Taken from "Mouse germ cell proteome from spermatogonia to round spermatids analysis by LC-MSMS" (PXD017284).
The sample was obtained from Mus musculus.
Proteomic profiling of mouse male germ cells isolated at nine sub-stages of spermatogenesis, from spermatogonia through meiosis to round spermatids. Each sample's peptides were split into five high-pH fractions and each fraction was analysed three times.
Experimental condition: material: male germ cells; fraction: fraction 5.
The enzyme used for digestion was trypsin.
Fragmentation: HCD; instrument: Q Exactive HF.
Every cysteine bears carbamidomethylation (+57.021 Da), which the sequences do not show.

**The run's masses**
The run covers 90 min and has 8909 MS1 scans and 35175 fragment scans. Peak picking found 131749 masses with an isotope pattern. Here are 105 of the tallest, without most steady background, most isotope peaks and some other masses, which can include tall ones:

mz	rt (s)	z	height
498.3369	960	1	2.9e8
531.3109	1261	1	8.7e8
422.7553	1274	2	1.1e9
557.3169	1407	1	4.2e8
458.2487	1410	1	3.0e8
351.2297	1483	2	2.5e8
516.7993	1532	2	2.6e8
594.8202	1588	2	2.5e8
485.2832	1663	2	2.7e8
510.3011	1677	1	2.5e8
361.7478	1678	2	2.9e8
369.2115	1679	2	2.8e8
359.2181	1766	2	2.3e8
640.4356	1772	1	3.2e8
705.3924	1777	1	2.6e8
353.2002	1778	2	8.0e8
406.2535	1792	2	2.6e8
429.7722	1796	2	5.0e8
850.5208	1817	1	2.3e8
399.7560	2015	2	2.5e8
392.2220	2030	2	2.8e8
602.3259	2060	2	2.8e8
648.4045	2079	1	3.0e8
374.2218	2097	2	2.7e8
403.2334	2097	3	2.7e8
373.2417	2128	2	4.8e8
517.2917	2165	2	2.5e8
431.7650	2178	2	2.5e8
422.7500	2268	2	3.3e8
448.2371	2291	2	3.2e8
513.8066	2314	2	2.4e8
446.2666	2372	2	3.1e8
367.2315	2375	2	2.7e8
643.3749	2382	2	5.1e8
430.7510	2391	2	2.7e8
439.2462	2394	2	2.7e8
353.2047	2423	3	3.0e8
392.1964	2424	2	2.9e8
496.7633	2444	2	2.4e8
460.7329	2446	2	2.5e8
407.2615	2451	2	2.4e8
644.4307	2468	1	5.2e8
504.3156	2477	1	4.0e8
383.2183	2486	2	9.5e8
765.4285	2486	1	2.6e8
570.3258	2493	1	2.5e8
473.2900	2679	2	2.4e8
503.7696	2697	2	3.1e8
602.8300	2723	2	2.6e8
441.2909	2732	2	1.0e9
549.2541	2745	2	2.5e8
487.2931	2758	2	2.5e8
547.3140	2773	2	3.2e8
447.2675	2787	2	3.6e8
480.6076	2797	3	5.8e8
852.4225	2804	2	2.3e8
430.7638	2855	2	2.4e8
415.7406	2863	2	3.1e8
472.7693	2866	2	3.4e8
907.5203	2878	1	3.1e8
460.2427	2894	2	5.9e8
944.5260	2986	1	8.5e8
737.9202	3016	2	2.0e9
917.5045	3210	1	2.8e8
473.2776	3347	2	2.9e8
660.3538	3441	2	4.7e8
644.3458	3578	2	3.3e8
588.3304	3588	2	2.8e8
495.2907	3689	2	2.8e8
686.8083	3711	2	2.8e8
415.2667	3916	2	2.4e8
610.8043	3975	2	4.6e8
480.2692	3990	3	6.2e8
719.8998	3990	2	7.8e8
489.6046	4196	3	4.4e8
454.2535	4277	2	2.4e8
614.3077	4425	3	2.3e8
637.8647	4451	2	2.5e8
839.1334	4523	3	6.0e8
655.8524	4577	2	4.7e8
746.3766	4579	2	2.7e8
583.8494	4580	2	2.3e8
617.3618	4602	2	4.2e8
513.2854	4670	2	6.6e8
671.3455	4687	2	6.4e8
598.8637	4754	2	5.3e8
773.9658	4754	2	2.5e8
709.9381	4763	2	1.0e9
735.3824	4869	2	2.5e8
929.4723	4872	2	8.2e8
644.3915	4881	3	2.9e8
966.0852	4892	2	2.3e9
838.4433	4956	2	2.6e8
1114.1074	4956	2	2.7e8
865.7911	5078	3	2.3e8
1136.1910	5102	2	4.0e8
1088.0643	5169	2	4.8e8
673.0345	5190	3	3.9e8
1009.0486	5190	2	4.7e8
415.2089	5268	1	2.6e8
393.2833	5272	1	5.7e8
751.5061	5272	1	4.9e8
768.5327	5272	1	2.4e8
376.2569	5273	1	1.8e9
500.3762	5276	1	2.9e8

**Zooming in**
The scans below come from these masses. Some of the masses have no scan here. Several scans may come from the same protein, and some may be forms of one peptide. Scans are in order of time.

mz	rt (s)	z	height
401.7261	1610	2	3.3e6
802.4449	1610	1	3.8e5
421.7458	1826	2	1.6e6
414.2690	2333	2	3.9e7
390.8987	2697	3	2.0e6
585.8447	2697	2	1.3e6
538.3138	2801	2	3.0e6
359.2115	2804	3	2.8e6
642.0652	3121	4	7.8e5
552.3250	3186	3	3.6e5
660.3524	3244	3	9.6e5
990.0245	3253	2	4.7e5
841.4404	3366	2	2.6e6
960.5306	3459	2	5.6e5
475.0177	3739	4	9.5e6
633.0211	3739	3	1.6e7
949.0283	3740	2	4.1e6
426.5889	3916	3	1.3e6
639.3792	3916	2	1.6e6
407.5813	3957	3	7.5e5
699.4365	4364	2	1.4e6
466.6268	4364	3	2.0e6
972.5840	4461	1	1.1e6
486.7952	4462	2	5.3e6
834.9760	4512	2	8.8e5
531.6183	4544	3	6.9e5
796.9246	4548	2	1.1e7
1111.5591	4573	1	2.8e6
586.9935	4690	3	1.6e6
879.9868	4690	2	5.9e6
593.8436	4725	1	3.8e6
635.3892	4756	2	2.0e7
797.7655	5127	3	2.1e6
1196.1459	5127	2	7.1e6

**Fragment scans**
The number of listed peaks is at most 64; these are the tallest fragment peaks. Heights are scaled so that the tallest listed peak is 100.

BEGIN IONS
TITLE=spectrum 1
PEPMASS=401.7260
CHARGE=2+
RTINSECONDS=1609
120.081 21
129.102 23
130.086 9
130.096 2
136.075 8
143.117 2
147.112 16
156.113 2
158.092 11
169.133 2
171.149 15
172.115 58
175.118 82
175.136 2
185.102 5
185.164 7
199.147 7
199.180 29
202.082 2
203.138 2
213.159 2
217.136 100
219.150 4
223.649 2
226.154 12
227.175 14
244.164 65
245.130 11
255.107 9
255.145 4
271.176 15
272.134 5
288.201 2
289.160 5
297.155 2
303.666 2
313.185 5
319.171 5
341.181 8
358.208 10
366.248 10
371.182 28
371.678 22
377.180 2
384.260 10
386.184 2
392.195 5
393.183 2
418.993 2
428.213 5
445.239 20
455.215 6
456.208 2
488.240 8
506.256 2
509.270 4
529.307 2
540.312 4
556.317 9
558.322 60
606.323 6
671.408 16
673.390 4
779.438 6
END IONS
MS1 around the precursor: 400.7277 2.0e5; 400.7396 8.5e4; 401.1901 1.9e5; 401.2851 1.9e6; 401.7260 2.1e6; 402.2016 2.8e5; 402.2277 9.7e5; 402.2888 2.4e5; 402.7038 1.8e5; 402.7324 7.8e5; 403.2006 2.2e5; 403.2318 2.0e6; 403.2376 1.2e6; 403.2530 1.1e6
Candidates, best first:
* MILSNPK - 0.99
Source protein: N-alpha-acetyltransferase 16, NatA auxiliary subunit (Naa16, Q9DBB4)
Assignments:
mz,ion
129.102,y1-H2O
130.086,y1-NH3
147.112,y1
217.136,a2
226.154,y2-H2O
244.164,y2
245.130,b2
341.181,y3-NH3
358.208,y3
428.213,y4-NH3
445.239,y4
540.312,y5-H2O
558.322,y5
671.408,y6

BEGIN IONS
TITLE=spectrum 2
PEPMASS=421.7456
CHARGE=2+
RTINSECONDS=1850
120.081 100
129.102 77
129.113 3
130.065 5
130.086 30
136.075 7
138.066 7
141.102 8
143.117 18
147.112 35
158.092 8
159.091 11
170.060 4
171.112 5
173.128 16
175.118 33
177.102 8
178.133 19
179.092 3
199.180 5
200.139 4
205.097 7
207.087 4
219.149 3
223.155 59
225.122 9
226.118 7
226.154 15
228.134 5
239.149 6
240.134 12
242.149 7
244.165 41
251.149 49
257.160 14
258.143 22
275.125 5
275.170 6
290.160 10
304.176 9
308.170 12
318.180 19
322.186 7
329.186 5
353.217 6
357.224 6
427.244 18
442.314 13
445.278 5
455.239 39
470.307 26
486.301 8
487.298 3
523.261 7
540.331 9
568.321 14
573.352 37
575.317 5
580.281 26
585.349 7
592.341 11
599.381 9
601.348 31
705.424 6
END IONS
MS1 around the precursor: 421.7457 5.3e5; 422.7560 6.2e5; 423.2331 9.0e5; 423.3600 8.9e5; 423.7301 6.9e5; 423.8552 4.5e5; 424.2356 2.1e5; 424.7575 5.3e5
Candidates, best first:
* HLGFLQK - 0.99
Source protein: Serine/threonine-protein kinase ATR (Atr, Q9JKK8)
Assignments:
mz,ion
120.081,immonium F
129.102,y1-H2O
130.086,y1-NH3
147.112,y1
223.155,a2
251.149,b2
257.160,y2-H2O
258.143,y2-NH3
275.170,y2
290.160,b3-H2O
308.170,b3
318.180,internal LGF
353.217,y6++
427.244,a4
455.239,b4
568.321,b5
575.317,y5-NH3
592.341,y5
705.424,y6

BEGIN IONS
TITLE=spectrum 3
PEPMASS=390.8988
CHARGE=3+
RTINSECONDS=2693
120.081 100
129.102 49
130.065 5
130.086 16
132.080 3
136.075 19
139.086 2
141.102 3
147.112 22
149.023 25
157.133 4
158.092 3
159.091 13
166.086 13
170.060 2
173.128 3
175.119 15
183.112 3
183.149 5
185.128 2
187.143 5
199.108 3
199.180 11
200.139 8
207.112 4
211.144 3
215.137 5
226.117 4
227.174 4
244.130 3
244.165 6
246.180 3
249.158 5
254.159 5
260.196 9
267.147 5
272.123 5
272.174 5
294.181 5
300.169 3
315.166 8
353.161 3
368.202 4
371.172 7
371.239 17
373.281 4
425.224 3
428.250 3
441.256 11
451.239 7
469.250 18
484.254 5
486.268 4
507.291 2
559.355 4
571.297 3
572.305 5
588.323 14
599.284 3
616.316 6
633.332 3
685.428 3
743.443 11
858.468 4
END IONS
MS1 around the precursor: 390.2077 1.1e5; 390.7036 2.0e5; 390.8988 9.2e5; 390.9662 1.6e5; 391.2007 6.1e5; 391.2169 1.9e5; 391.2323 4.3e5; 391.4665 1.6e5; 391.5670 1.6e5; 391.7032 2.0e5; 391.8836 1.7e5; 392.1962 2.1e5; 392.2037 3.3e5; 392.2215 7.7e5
Candidates, best first:
* IAKDPSWIIK - 0.99
Source protein: Presequence protease, mitochondrial (Pitrm1, Q8K411)
Assignments:
mz,ion
129.102,y1-H2O
130.086,y1-NH3
147.112,y1
157.133,a2
159.091,immonium W
185.128,b2
187.143,y3++
260.196,y2
373.281,y3
428.250,b4
507.291,b5-H2O
559.355,y4
743.443,y6
858.468,y7

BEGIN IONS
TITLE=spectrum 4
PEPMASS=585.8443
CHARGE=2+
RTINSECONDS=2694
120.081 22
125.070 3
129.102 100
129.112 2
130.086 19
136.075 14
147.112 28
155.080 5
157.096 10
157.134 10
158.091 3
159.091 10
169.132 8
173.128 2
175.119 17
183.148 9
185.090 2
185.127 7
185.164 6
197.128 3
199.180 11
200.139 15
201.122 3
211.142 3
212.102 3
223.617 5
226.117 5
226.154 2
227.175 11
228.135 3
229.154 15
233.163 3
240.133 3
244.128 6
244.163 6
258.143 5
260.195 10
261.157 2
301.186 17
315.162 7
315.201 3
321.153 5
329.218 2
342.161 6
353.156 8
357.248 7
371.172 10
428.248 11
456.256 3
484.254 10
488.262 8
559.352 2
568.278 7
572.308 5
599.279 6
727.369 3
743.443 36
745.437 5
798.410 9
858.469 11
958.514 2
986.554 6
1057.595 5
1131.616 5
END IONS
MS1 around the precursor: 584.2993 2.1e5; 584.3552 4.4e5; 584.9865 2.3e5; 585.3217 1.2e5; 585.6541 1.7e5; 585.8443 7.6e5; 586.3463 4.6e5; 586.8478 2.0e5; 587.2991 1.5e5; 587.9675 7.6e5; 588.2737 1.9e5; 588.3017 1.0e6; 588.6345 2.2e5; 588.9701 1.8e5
Same neutral mass as scan 3, at another charge and at about the same time. Shared peaks include that scan's b2, b4, y1, y2, y4, y6 and y7.
Candidates, best first:
* IAKDPSWIIK - 0.99
Source protein: Presequence protease, mitochondrial (Pitrm1, Q8K411)
Assignments:
mz,ion
129.102,y1-H2O
130.086,y1-NH3
147.112,y1
157.134,a2
159.091,immonium W
185.127,b2
260.195,y2
315.162,internal AKD
371.172,internal PSW
428.248,b4
456.256,b8++
484.254,internal PSWI
559.352,y4
743.443,y6
798.410,b7
858.469,y7
986.554,y8
1057.595,y9

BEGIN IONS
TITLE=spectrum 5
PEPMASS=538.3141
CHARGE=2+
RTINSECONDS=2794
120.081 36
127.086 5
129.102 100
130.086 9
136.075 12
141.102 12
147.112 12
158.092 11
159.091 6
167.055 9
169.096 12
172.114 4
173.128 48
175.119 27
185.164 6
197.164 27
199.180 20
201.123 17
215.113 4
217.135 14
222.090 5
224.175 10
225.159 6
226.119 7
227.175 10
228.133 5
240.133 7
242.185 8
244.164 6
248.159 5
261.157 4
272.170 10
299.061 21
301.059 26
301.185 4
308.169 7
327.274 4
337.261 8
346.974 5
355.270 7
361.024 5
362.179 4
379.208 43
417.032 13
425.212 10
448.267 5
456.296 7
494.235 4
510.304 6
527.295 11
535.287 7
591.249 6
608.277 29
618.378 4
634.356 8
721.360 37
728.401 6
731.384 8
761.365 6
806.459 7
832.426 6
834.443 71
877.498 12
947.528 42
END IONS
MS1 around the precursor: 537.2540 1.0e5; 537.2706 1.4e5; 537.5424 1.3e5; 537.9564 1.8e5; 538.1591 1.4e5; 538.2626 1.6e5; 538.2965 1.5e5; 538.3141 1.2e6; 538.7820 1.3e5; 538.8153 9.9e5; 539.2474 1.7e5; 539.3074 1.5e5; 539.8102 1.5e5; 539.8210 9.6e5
Candidates, best first:
* KLLINDFGR - 0.99
Source protein: Histone RNA hairpin-binding protein (Slbp, P97440)
Assignments:
mz,ion
120.081,immonium F
158.092,y1-NH3
175.119,y1
215.113,y2-NH3
224.175,b2-H2O
225.159,b2-NH3
242.185,b2
327.274,a3
337.261,b3-H2O
355.270,b3
362.179,y3-NH3
379.208,y3
494.235,y4
591.249,y5-NH3
608.277,y5
721.360,y6
834.443,y7
947.528,y8

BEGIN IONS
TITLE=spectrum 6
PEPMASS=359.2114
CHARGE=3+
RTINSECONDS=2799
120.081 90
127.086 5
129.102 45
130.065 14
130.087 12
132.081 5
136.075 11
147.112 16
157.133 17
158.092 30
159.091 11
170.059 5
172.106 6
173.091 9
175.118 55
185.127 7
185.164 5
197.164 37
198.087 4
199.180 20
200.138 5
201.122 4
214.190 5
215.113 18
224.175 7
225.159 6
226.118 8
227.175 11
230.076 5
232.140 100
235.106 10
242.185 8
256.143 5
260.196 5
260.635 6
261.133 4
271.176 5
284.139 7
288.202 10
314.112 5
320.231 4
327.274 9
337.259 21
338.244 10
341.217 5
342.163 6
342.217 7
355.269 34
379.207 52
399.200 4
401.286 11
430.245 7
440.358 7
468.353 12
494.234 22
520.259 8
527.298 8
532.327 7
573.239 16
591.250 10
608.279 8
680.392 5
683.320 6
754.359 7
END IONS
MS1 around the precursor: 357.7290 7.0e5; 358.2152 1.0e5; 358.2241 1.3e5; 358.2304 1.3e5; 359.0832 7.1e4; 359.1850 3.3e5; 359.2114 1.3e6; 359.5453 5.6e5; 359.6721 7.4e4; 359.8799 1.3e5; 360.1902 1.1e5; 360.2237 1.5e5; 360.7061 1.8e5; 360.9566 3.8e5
The same neutral mass as scan 5, in a different charge state and at about the same time. The peaks in common include scan 5's b2, b3, y1, y3, y4 and y5.
Candidates, best first:
* KLLINDFGR - 0.99
Source protein: Histone RNA hairpin-binding protein (Slbp, P97440)
Assignments:
mz,ion
120.081,immonium F
158.092,y1-NH3
175.118,y1
199.180,internal LL-CO
214.190,a2
215.113,y2-NH3
224.175,b2-H2O
225.159,b2-NH3
227.175,internal LL
230.076,internal ND
232.140,y2
242.185,b2
327.274,a3
337.259,b3-H2O
338.244,b3-NH3
341.217,internal LIN
355.269,b3
379.207,y3
440.358,a4
468.353,b4
494.234,y4
591.250,y5-NH3
608.279,y5
680.392,b6-NH3

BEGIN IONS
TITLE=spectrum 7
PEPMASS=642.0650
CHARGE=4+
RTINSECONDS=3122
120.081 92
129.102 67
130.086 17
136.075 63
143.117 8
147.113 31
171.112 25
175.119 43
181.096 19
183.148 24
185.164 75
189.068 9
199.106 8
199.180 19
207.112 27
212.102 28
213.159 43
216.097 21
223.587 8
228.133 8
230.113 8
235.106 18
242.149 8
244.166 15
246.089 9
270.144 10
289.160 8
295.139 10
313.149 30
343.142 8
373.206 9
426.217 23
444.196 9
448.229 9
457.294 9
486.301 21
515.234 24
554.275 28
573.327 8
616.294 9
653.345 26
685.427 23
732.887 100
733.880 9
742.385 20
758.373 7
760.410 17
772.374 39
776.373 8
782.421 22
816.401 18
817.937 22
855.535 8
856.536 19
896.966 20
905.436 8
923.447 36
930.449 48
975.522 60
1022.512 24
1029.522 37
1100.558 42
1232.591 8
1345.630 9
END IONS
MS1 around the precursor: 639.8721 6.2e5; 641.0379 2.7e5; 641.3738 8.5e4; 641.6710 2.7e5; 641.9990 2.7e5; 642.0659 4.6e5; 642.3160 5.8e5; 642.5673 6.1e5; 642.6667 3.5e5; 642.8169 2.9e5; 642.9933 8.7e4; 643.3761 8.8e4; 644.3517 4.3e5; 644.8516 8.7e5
Candidates, best first:
* KKDSETSFVPTNMAVNYVQHNR - 0.99
Source protein: Splicing factor C9orf78 homolog (Q3TQI7)
Assignments:
mz,ion
120.081,immonium F
129.102,b2++
136.075,immonium Y
143.117,internal AV-CO
171.112,internal AV
175.119,y1
181.096,internal PT-H2O
199.106,internal PT
207.112,internal SF-CO
216.097,internal TN
228.133,internal VQ
235.106,internal SF
246.089,internal NM
289.160,y2
295.139,internal PTN-H2O
313.149,internal PTN
426.217,y3
554.275,y4
616.294,y10++
653.345,y5
758.373,b7-H2O
772.374,y13++
776.373,b7
816.401,y6
905.436,b8-H2O
923.447,b8
930.449,y7
1022.512,b9
1029.522,y8
1100.558,y9
1345.630,y11

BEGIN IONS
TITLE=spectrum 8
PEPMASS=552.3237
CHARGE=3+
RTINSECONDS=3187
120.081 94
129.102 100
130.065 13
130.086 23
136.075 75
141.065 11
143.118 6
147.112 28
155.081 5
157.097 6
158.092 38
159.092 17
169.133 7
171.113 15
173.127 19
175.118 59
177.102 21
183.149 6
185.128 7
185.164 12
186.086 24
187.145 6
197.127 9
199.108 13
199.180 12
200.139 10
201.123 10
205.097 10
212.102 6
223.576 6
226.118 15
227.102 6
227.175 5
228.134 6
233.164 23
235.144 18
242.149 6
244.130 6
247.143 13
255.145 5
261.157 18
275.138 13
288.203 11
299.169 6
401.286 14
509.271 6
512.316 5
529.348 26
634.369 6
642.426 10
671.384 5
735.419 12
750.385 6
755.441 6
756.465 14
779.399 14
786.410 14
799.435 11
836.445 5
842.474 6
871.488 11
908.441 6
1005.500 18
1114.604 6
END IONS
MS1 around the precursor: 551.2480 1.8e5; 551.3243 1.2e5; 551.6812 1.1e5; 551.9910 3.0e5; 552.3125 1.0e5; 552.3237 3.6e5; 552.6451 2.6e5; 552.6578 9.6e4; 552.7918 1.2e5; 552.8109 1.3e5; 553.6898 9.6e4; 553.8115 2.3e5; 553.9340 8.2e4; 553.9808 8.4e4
Candidates, best first:
* NALKLDKDNLQILR at M+1 - 0.99
Source protein: N-alpha-acetyltransferase 16, NatA auxiliary subunit (Naa16, Q9DBB4)
Assignments:
mz,ion
158.092,a2
175.118,y1
186.086,b2
288.203,y2
299.169,b3
401.286,y3
512.316,y4-NH3
529.348,y4
642.426,y5
756.465,y6
871.488,y7
1114.604,y9

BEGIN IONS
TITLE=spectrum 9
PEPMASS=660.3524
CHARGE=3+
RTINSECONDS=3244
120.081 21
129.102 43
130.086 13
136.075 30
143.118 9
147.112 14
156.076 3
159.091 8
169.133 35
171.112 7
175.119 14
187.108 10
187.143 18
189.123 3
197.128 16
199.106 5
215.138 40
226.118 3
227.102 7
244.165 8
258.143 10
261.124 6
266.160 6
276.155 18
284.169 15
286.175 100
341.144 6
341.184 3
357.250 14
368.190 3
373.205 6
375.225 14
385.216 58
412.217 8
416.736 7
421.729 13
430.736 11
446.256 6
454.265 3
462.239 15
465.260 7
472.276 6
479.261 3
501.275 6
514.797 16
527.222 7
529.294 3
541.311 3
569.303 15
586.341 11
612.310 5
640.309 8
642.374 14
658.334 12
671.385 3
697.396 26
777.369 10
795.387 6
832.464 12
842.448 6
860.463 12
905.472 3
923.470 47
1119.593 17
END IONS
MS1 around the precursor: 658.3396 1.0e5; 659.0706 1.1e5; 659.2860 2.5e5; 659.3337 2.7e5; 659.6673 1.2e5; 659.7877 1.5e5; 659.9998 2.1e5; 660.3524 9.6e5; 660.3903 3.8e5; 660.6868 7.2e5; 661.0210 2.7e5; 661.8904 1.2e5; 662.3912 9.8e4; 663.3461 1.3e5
Candidates, best first:
* RLDPSKYPVPENWLHK - 0.99
Source protein: Flap endonuclease 1 (Fen1, Q8C5X6)
Assignments:
mz,ion
129.102,y1-H2O
130.086,y1-NH3
136.075,immonium Y
147.112,y1
159.091,immonium W
266.160,y2-H2O
284.169,y2
341.144,internal PEN
368.190,b3-NH3
385.216,b3
421.729,b7-H2O++
430.736,b7++
462.239,y7++
479.261,b8++
527.222,internal PENW
541.311,a5
569.303,b5
640.309,internal PENWL
697.396,b6
777.369,internal PENWLH
832.464,a7
842.448,b7-H2O
860.463,b7
905.472,y7-H2O
923.470,y7
1119.593,y9

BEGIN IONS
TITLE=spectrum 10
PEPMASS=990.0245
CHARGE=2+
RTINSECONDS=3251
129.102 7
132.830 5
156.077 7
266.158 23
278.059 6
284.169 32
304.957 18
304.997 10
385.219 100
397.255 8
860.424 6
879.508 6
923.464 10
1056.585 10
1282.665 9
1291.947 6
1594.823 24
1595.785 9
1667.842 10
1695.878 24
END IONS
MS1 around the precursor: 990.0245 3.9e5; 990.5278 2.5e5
The same neutral mass as scan 9, at another charge and at about the same time. Recurring here: scan 9's b3, y2 and y7.
Candidates, best first:
* RLDPSKYPVPENWLHK - 0.90
Source protein: Flap endonuclease 1 (Fen1, Q8C5X6)
Assignments:
mz,ion
129.102,y1-H2O
266.158,y2-H2O
284.169,y2
385.219,b3
397.255,y3
923.464,y7
1056.585,b9
1282.665,b11
1594.823,y13
1695.878,b14

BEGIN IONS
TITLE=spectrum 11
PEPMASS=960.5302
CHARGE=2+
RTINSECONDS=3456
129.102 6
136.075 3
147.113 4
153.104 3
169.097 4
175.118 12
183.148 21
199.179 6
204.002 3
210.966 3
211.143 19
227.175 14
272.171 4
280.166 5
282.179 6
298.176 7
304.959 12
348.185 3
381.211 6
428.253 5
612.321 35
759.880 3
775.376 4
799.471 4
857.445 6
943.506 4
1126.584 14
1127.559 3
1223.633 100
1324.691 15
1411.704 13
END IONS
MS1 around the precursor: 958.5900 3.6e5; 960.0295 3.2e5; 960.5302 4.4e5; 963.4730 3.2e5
Candidates, best first:
* LLAPLSTPPTASSPSAGVPR at M+1 - 0.90
Source protein: Isoform 2 of Calpain-15 (Capn15, Q9JLG8-2) (or a close relative)
Assignments:
mz,ion
169.097,internal AP
175.118,y1
183.148,internal PL-CO
199.179,a2
211.143,internal PL
227.175,b2
272.171,y2
280.166,internal PLS-H2O
282.179,internal LAP
298.176,internal PLS
612.321,y13++
857.445,y9
1126.584,y12
1223.633,y13
1324.691,y14
1411.704,y15

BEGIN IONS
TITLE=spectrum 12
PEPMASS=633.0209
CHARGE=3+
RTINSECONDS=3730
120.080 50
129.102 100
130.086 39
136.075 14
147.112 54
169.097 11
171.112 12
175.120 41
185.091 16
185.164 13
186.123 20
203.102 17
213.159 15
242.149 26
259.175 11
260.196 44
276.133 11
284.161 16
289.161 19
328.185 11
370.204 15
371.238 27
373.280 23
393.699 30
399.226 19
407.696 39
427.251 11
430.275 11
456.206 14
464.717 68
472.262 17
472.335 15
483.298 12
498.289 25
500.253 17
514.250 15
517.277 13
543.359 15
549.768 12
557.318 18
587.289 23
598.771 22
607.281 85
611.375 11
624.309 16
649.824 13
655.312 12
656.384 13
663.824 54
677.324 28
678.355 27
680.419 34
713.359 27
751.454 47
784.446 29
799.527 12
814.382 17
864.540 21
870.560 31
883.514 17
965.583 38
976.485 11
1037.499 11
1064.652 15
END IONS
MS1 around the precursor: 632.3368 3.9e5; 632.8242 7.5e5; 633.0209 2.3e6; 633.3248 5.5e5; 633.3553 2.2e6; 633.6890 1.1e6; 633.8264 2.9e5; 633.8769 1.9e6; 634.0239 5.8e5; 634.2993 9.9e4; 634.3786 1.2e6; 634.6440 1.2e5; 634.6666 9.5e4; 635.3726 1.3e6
Candidates, best first:
* KGTMTTGHNVADLVVILK - 0.99
Source protein: Interleukin enhancer-binding factor 2 (Ilf2, Q9CXY6)
Assignments:
mz,ion
129.102,y1-H2O
130.086,y1-NH3
147.112,y1
169.097,b2-NH3
171.112,internal VA
185.164,internal LV-CO
186.123,b2
213.159,internal LV
259.175,a3
260.196,y2
328.185,internal DLV
373.280,y3
407.696,b8++
427.251,internal DLVV
456.206,b9-NH3++
464.717,b9++
514.250,b10++
549.768,b11++
598.771,b12-NH3++
607.281,b12++
655.312,b13-NH3++
663.824,b13++
677.324,b7
713.359,b14++
799.527,y7
814.382,b8
870.560,y8
Likely interfering peptide: TTVTLAHLLAAR [z=2] - y1 175.120, b2 203.102, y4 430.275, y5 543.359, y6 680.419, y7 751.454, y8 864.540, y9 965.583, y10 1064.652

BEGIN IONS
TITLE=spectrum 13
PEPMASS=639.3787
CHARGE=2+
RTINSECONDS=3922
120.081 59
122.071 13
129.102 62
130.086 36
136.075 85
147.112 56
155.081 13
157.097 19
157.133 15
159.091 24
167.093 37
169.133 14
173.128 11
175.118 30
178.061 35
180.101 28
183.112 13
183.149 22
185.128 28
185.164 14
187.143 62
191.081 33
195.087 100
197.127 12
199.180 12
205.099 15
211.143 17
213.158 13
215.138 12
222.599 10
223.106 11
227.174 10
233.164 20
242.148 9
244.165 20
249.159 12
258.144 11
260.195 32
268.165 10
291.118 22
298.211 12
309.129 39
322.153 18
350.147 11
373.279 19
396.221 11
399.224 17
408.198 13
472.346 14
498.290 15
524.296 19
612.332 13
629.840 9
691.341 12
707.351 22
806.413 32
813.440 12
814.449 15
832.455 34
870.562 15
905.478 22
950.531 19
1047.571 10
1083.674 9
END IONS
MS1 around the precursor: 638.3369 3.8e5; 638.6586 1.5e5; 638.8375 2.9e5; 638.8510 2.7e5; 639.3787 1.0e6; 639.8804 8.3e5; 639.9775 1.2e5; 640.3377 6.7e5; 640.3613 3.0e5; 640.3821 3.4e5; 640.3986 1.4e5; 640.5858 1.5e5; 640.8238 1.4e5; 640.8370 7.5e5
Compared with scan 12, this peptide measures about 619.30 Da lighter. Shared peaks include that scan's y1, y2, y3 and y8. Shifted by that mass: scan 12's b8 to 195.087 (b2 here).
Candidates, best first:
* GHNVADLVVILK - 0.99
Source protein: Interleukin enhancer-binding factor 2 (Ilf2, Q9CXY6)
Assignments:
mz,ion
129.102,y1-H2O
130.086,y1-NH3
147.112,y1
167.093,a2
195.087,b2
260.195,y2
291.118,b3-H2O
309.129,b3
373.279,y3
399.224,internal VADL
408.198,b4
472.346,y4
707.351,b7
806.413,b8
870.562,y8
905.478,b9
1083.674,y10

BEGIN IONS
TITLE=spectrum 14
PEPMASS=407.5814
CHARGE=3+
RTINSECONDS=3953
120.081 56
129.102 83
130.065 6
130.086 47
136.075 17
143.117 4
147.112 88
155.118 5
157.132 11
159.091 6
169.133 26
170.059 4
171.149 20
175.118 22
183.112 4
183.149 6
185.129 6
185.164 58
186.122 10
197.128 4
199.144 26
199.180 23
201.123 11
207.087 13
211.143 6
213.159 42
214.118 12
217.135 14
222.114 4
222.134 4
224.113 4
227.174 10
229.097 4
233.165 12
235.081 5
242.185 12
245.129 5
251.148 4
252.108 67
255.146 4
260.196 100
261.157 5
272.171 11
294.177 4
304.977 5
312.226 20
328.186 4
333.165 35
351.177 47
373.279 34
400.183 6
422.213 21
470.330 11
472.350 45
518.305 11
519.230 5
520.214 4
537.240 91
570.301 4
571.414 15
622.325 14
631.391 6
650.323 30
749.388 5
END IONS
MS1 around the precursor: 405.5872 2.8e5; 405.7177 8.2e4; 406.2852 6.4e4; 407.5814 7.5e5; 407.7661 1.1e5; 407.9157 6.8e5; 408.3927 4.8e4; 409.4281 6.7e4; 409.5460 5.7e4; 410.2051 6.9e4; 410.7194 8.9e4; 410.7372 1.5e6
Compared with scan 13, the neutral mass is about 57.02 Da lighter. Recurring here: scan 13's y1, y2, y3 and y4. Moved by the same mass: scan 13's b3 to 252.108 (b2 here), b4 to 351.177 (b3 here), b7 to 650.323 (b6 here), b8 to 749.388 (b7 here).
Candidates, best first:
* HNVADLVVILK - 0.99
Source protein: Interleukin enhancer-binding factor 2 (Ilf2, Q9CXY6)
Assignments:
mz,ion
129.102,y1-H2O
130.086,y1-NH3
147.112,y1
171.149,internal VV-CO
185.164,internal LV-CO
186.122,internal NV-CO
199.144,internal VV
199.180,internal IL-CO
213.159,internal LV
214.118,internal NV
224.113,a2
227.174,internal IL
235.081,b2-NH3
242.185,y2-H2O
252.108,b2
260.196,y2
312.226,internal LVV
328.186,internal DLV
333.165,b3-H2O
351.177,b3
373.279,y3
400.183,internal NVAD
422.213,b4
472.350,y4
519.230,b5-H2O
520.214,b5-NH3
537.240,b5
571.414,y5
622.325,a6
650.323,b6
749.388,b7

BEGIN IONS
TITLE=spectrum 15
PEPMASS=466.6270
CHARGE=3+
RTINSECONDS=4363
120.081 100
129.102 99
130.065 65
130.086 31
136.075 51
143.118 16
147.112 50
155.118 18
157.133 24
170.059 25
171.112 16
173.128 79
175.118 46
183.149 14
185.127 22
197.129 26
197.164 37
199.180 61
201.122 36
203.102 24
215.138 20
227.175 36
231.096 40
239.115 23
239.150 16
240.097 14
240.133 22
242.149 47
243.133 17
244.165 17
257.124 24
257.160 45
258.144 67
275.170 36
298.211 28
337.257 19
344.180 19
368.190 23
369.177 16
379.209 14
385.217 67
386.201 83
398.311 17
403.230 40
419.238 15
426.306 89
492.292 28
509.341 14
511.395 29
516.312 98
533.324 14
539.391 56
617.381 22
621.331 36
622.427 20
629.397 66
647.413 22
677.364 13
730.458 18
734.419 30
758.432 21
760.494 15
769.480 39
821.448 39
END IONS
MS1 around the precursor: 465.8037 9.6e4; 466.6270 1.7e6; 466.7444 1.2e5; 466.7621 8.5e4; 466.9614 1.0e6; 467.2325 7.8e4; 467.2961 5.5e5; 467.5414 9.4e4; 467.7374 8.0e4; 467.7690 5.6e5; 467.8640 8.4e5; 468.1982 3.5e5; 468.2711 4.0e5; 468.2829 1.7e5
Candidates, best first:
* KLLAITELLQQK - 0.99
Source protein: Ras GTPase-activating protein 1 (Rasa1, E9PYG6)
Assignments:
mz,ion
129.102,y1-H2O
130.086,y1-NH3
147.112,y1
257.160,y2-H2O
258.144,y2-NH3
275.170,y2
298.211,internal LLA
337.257,b3-H2O
344.180,internal ITE
385.217,y3-H2O
386.201,y3-NH3
398.311,a4
403.230,y3
426.306,b4
511.395,a5
516.312,y4
539.391,b5
617.381,b11-H2O++
622.427,b6-H2O
629.397,y5
758.432,y6
769.480,b7

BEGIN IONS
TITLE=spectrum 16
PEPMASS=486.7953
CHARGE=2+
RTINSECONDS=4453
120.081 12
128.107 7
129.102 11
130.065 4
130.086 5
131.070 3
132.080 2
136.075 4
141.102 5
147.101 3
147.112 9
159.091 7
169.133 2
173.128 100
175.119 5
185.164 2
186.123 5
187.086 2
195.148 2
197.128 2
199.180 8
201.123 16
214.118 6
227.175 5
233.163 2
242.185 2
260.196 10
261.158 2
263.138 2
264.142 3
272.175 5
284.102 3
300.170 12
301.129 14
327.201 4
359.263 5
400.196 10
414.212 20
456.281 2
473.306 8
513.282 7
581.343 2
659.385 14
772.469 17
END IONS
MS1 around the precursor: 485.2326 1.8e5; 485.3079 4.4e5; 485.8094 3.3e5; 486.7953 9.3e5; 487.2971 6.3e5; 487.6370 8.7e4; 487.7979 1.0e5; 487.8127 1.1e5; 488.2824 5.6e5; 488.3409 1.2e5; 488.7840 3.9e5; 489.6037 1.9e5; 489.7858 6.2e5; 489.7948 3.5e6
Candidates, best first:
* SILWNVLK - 0.99
Source protein: Serine/threonine-protein kinase ATR (Atr, Q9JKK8)
Assignments:
mz,ion
129.102,y1-H2O
130.086,y1-NH3
147.112,y1
159.091,immonium W
173.128,a2
186.123,internal NV-CO
199.180,internal IL-CO
201.123,b2
214.118,internal NV
227.175,internal IL
242.185,y2-H2O
260.196,y2
272.175,internal LW-CO
300.170,internal LW
301.129,internal WN
327.201,internal NVL
359.263,y3
400.196,internal WNV
414.212,internal LWN
456.281,y4-NH3
473.306,y4
513.282,internal LWNV
659.385,y5
772.469,y6

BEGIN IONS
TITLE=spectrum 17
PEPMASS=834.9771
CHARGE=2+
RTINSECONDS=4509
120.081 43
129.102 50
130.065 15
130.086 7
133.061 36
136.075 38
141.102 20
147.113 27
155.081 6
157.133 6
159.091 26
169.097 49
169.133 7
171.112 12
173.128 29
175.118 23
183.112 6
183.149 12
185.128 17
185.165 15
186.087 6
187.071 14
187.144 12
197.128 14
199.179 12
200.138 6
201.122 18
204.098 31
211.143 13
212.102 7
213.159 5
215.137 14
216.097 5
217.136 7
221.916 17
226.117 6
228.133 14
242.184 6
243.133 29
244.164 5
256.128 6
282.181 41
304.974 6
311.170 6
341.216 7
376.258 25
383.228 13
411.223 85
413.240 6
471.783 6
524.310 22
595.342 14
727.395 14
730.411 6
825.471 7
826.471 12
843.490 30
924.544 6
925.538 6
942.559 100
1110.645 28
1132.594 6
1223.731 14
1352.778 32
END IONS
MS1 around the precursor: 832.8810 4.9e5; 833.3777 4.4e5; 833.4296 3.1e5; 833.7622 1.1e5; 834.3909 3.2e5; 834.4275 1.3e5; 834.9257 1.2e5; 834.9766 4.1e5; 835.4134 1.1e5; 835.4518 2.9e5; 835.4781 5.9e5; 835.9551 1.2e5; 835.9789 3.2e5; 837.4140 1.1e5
Candidates, best first:
* KISSVQSIVPALEIAN - 0.99
Source protein: 60 kDa heat shock protein, mitochondrial (Hspd1, P63038)
Assignments:
mz,ion
133.061,y1
186.087,y2-H2O
187.071,y2-NH3
204.098,y2
242.184,b2
282.181,internal PAL
411.223,internal PALE
413.240,b8-H2O++
471.783,b9++
524.310,internal PALEI
595.342,internal PALEIA
727.395,y7
730.411,b7
825.471,b8-H2O
826.471,y8
843.490,b8
924.544,b9-H2O
925.538,b9-NH3
942.559,b9
1110.645,b11
1223.731,b12
1352.778,b13

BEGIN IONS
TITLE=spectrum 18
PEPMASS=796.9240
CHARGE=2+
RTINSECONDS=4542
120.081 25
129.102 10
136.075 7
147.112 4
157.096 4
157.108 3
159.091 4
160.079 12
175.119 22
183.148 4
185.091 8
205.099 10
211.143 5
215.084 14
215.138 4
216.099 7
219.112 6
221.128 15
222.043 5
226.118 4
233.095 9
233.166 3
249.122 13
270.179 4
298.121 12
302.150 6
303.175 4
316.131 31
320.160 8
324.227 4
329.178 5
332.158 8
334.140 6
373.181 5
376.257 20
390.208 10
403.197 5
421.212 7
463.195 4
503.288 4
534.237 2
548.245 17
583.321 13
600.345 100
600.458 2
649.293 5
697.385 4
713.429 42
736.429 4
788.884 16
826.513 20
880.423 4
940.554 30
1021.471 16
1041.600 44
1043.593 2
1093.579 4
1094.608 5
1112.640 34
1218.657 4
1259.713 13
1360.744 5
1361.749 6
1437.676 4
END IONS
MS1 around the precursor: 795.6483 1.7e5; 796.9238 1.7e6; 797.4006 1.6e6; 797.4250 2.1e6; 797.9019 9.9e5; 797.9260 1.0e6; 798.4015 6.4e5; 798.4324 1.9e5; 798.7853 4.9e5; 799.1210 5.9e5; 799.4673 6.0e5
Candidates, best first:
* MTTFATNLLPLSQR - 0.99
Source protein: Serine/threonine-protein kinase ATR (Atr, Q9JKK8)
Assignments:
mz,ion
120.081,immonium F
157.108,y1-H2O
175.119,y1
183.148,internal LP-CO
205.099,a2
211.143,internal LP
215.084,b2-H2O
216.099,internal TN
219.112,internal FA
221.128,internal TF-CO
233.095,b2
249.122,internal TF
302.150,internal TFA-H2O
303.175,y2
316.131,b3-H2O
320.160,internal TFA
324.227,internal LLP
329.178,internal TNL
334.140,b3
373.181,y3-NH3
390.208,y3
463.195,b4-H2O
503.288,y4
534.237,b5-H2O
583.321,y5-NH3
600.345,y5
713.429,y6
826.513,y7
880.423,b8
940.554,y8
1041.600,y9
1112.640,y10
1259.713,y11
1360.744,y12
1361.749,y12 M+1
Likely interfering peptide: GVLFGVPGAFTPGCSK [z=2] - y1 147.112, b2 157.096, b3 270.179, y5 548.245, y6 649.293, y10 1021.471

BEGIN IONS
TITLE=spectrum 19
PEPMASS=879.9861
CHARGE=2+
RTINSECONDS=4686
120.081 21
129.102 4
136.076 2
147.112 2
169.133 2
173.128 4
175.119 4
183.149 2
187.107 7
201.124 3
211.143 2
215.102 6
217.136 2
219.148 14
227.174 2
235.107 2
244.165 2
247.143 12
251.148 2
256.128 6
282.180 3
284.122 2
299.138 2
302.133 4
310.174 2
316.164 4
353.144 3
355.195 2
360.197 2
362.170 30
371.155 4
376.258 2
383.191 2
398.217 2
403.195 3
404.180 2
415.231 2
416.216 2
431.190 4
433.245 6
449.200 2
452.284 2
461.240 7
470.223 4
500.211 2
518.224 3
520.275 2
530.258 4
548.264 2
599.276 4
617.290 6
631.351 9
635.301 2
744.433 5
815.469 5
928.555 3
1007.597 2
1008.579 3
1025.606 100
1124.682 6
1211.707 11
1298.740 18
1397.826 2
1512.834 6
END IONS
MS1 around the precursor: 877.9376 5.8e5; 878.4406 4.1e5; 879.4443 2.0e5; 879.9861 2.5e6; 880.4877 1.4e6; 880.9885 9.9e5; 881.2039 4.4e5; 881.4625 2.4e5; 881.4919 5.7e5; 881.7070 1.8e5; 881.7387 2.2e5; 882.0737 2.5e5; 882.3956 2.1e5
Candidates, best first:
* FVDVSSVPLAIGLTGQR - 0.99
Source protein: RNA-binding protein 39 (Rbm39, Q8VH51)
Assignments:
mz,ion
120.081,immonium F
175.119,y1
183.149,internal PL-CO
187.107,internal VS
211.143,internal PL
215.102,internal VD
219.148,a2
247.143,b2
282.180,internal PLA
284.122,internal DVS-H2O
302.133,internal DVS
360.197,y3
362.170,b3
433.245,a4
452.284,internal PLAIG
461.240,b4
530.258,b5-H2O
617.290,b6-H2O
631.351,y6
635.301,b6
744.433,y7
815.469,y8
928.555,y9
1007.597,y10-H2O
1008.579,y10-NH3
1025.606,y10
1124.682,y11
1211.707,y12
1298.740,b13
1512.834,y15

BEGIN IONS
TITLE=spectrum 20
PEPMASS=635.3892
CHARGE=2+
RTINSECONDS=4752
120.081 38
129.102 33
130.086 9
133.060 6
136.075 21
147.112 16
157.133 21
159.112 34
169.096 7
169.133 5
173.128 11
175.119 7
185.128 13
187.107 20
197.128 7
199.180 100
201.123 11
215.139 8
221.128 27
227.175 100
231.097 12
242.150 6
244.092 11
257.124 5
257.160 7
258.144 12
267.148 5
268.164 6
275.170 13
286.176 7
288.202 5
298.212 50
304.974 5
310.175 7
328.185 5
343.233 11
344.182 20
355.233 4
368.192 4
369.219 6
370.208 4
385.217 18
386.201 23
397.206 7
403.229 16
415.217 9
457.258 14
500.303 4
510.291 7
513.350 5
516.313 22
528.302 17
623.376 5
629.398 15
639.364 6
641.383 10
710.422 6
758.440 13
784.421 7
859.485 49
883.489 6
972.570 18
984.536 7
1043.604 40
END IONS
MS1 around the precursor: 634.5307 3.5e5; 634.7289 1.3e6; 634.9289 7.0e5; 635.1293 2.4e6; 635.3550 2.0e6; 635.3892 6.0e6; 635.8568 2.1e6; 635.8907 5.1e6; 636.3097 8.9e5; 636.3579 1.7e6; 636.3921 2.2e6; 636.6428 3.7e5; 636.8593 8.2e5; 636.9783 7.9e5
Compared with scan 15, this peptide measures about 128.10 Da lighter. Shared peaks include scan 15's y1, y2, y3, y4, y5 and y6. Moved by the same mass: that scan's b4 to 298.212 (b3 here), b7 to 641.383 (b6 here).
Candidates, best first:
* LLAITELLQQK - 0.99
Source protein: Ras GTPase-activating protein 1 (Rasa1, E9PYG6)
Assignments:
mz,ion
129.102,y1-H2O
130.086,y1-NH3
147.112,y1
157.133,internal LA-CO
185.128,internal LA
197.128,internal IT-H2O
199.180,a2
215.139,internal IT
227.175,b2
231.097,internal TE
242.150,internal LQ
257.124,internal QQ
257.160,y2-H2O
258.144,y2-NH3
275.170,y2
298.212,b3
344.182,internal ITE
355.233,internal LLQ
370.208,internal LQQ
385.217,y3-H2O
386.201,y3-NH3
403.229,y3
415.217,internal AITE
516.313,y4
623.376,b6-H2O
629.398,y5
641.383,b6
758.440,y6
859.485,y7
972.570,y8
1043.604,y9
Likely interfering peptide: SVVTVIDVFYK [z=2] - b2 187.107, b3 286.176, y2 310.175, y6 784.421, y7 883.489, y8 984.536

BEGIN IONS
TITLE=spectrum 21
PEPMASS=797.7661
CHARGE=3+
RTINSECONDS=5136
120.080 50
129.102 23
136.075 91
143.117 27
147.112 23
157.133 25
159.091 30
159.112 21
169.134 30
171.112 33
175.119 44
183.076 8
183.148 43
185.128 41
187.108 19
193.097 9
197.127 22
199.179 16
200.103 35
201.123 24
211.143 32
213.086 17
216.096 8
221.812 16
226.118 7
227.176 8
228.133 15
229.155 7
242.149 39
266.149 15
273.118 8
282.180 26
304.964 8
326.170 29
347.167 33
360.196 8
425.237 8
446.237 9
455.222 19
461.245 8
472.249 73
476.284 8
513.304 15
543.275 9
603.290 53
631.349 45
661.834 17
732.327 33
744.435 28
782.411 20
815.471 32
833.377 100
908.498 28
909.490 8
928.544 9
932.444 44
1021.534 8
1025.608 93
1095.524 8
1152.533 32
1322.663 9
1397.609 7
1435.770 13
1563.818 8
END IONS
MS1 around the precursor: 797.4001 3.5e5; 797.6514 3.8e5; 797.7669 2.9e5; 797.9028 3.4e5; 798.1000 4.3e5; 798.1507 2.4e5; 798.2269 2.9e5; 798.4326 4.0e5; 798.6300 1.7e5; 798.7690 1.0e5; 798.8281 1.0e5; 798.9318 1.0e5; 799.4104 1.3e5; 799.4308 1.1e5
Against scan 19, this peptide measures about 632.32 Da heavier. The peaks in common include scan 19's y1, y3, y6, y7, y8, y9 and y10.
Candidates, best first:
* GIAYVEFVDVSSVPLAIGLTGQR - 0.90
Source protein: RNA-binding protein 39 (Rbm39, Q8VH51)
Assignments:
mz,ion
120.080,immonium F
136.075,immonium Y
143.117,a2
171.112,b2
175.119,y1
242.149,b3
282.180,internal PLA
360.196,y3
461.245,y4
513.304,y10++
631.349,y6
744.435,y7
815.471,y8
928.544,y9
1025.608,y10

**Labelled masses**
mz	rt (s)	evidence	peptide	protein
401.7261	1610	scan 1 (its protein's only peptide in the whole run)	MILSNPK	Naa16 (rests on one peptide)
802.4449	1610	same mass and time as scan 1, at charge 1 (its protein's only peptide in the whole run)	MILSNPK	Naa16 (rests on one peptide)
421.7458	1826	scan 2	HLGFLQK	Atr
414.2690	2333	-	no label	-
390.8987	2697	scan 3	IAKDPSWIIK	Pitrm1
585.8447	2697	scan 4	IAKDPSWIIK	Pitrm1
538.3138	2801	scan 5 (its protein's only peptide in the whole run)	KLLINDFGR	Slbp (rests on one peptide)
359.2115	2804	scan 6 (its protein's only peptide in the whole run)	KLLINDFGR	Slbp (rests on one peptide)
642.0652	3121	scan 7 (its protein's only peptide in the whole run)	KKDSETSFVPTNMAVNYVQHNR	Splicing factor C9orf78 homolog (Q3TQI7) (rests on one peptide)
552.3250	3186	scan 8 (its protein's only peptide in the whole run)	NALKLDKDNLQILR at M+1	Naa16 (rests on one peptide)
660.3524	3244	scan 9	RLDPSKYPVPENWLHK	Fen1
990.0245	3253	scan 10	RLDPSKYPVPENWLHK	Fen1
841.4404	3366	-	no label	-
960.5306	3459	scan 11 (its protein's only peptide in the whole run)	LLAPLSTPPTASSPSAGVPR at M+1	Capn15 (or a close relative) (rests on one peptide)
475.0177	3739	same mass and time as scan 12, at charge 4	KGTMTTGHNVADLVVILK	Ilf2
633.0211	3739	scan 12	KGTMTTGHNVADLVVILK	Ilf2
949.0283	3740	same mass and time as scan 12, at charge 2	KGTMTTGHNVADLVVILK	Ilf2
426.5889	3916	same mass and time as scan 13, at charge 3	GHNVADLVVILK	Ilf2
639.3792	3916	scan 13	GHNVADLVVILK	Ilf2
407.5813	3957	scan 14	HNVADLVVILK	Ilf2
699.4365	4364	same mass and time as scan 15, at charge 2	KLLAITELLQQK	Rasa1
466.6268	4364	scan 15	KLLAITELLQQK	Rasa1
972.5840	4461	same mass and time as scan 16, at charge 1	SILWNVLK	Atr
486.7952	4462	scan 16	SILWNVLK	Atr
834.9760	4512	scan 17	KISSVQSIVPALEIAN	Hspd1
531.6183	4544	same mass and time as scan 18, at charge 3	MTTFATNLLPLSQR	Atr
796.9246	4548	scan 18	MTTFATNLLPLSQR	Atr
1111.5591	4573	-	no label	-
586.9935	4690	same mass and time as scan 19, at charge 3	FVDVSSVPLAIGLTGQR	Rbm39
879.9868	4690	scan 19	FVDVSSVPLAIGLTGQR	Rbm39
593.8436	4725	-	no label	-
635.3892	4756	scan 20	LLAITELLQQK	Rasa1
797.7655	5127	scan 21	GIAYVEFVDVSSVPLAIGLTGQR	Rbm39
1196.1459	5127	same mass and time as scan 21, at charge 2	GIAYVEFVDVSSVPLAIGLTGQR	Rbm39

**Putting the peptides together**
- Scans 1 and 8: 2 peptides of N-alpha-acetyltransferase 16, NatA auxiliary subunit (Naa16, Q9DBB4). These scans cover residues 35-41 and 105-118 of its 864 residues.
- Scans 2, 16 and 18: 3 peptides of Serine/threonine-protein kinase ATR (Atr, Q9JKK8). These scans cover residues 463-470, 613-626 and 1666-1672 of its 2635 residues.
- Scans 12, 13 and 14: 3 peptides of Interleukin enhancer-binding factor 2 (Ilf2, Q9CXY6). These scans cover residues 110-127 of its 390 residues.
- Scans 15 and 20: 2 peptides of Ras GTPase-activating protein 1 (Rasa1, E9PYG6). These scans cover residues 1016-1027 of its 1038 residues.
- Scans 19 and 21: 2 peptides of RNA-binding protein 39 (Rbm39, Q8VH51). These scans cover residues 195-217 of its 530 residues.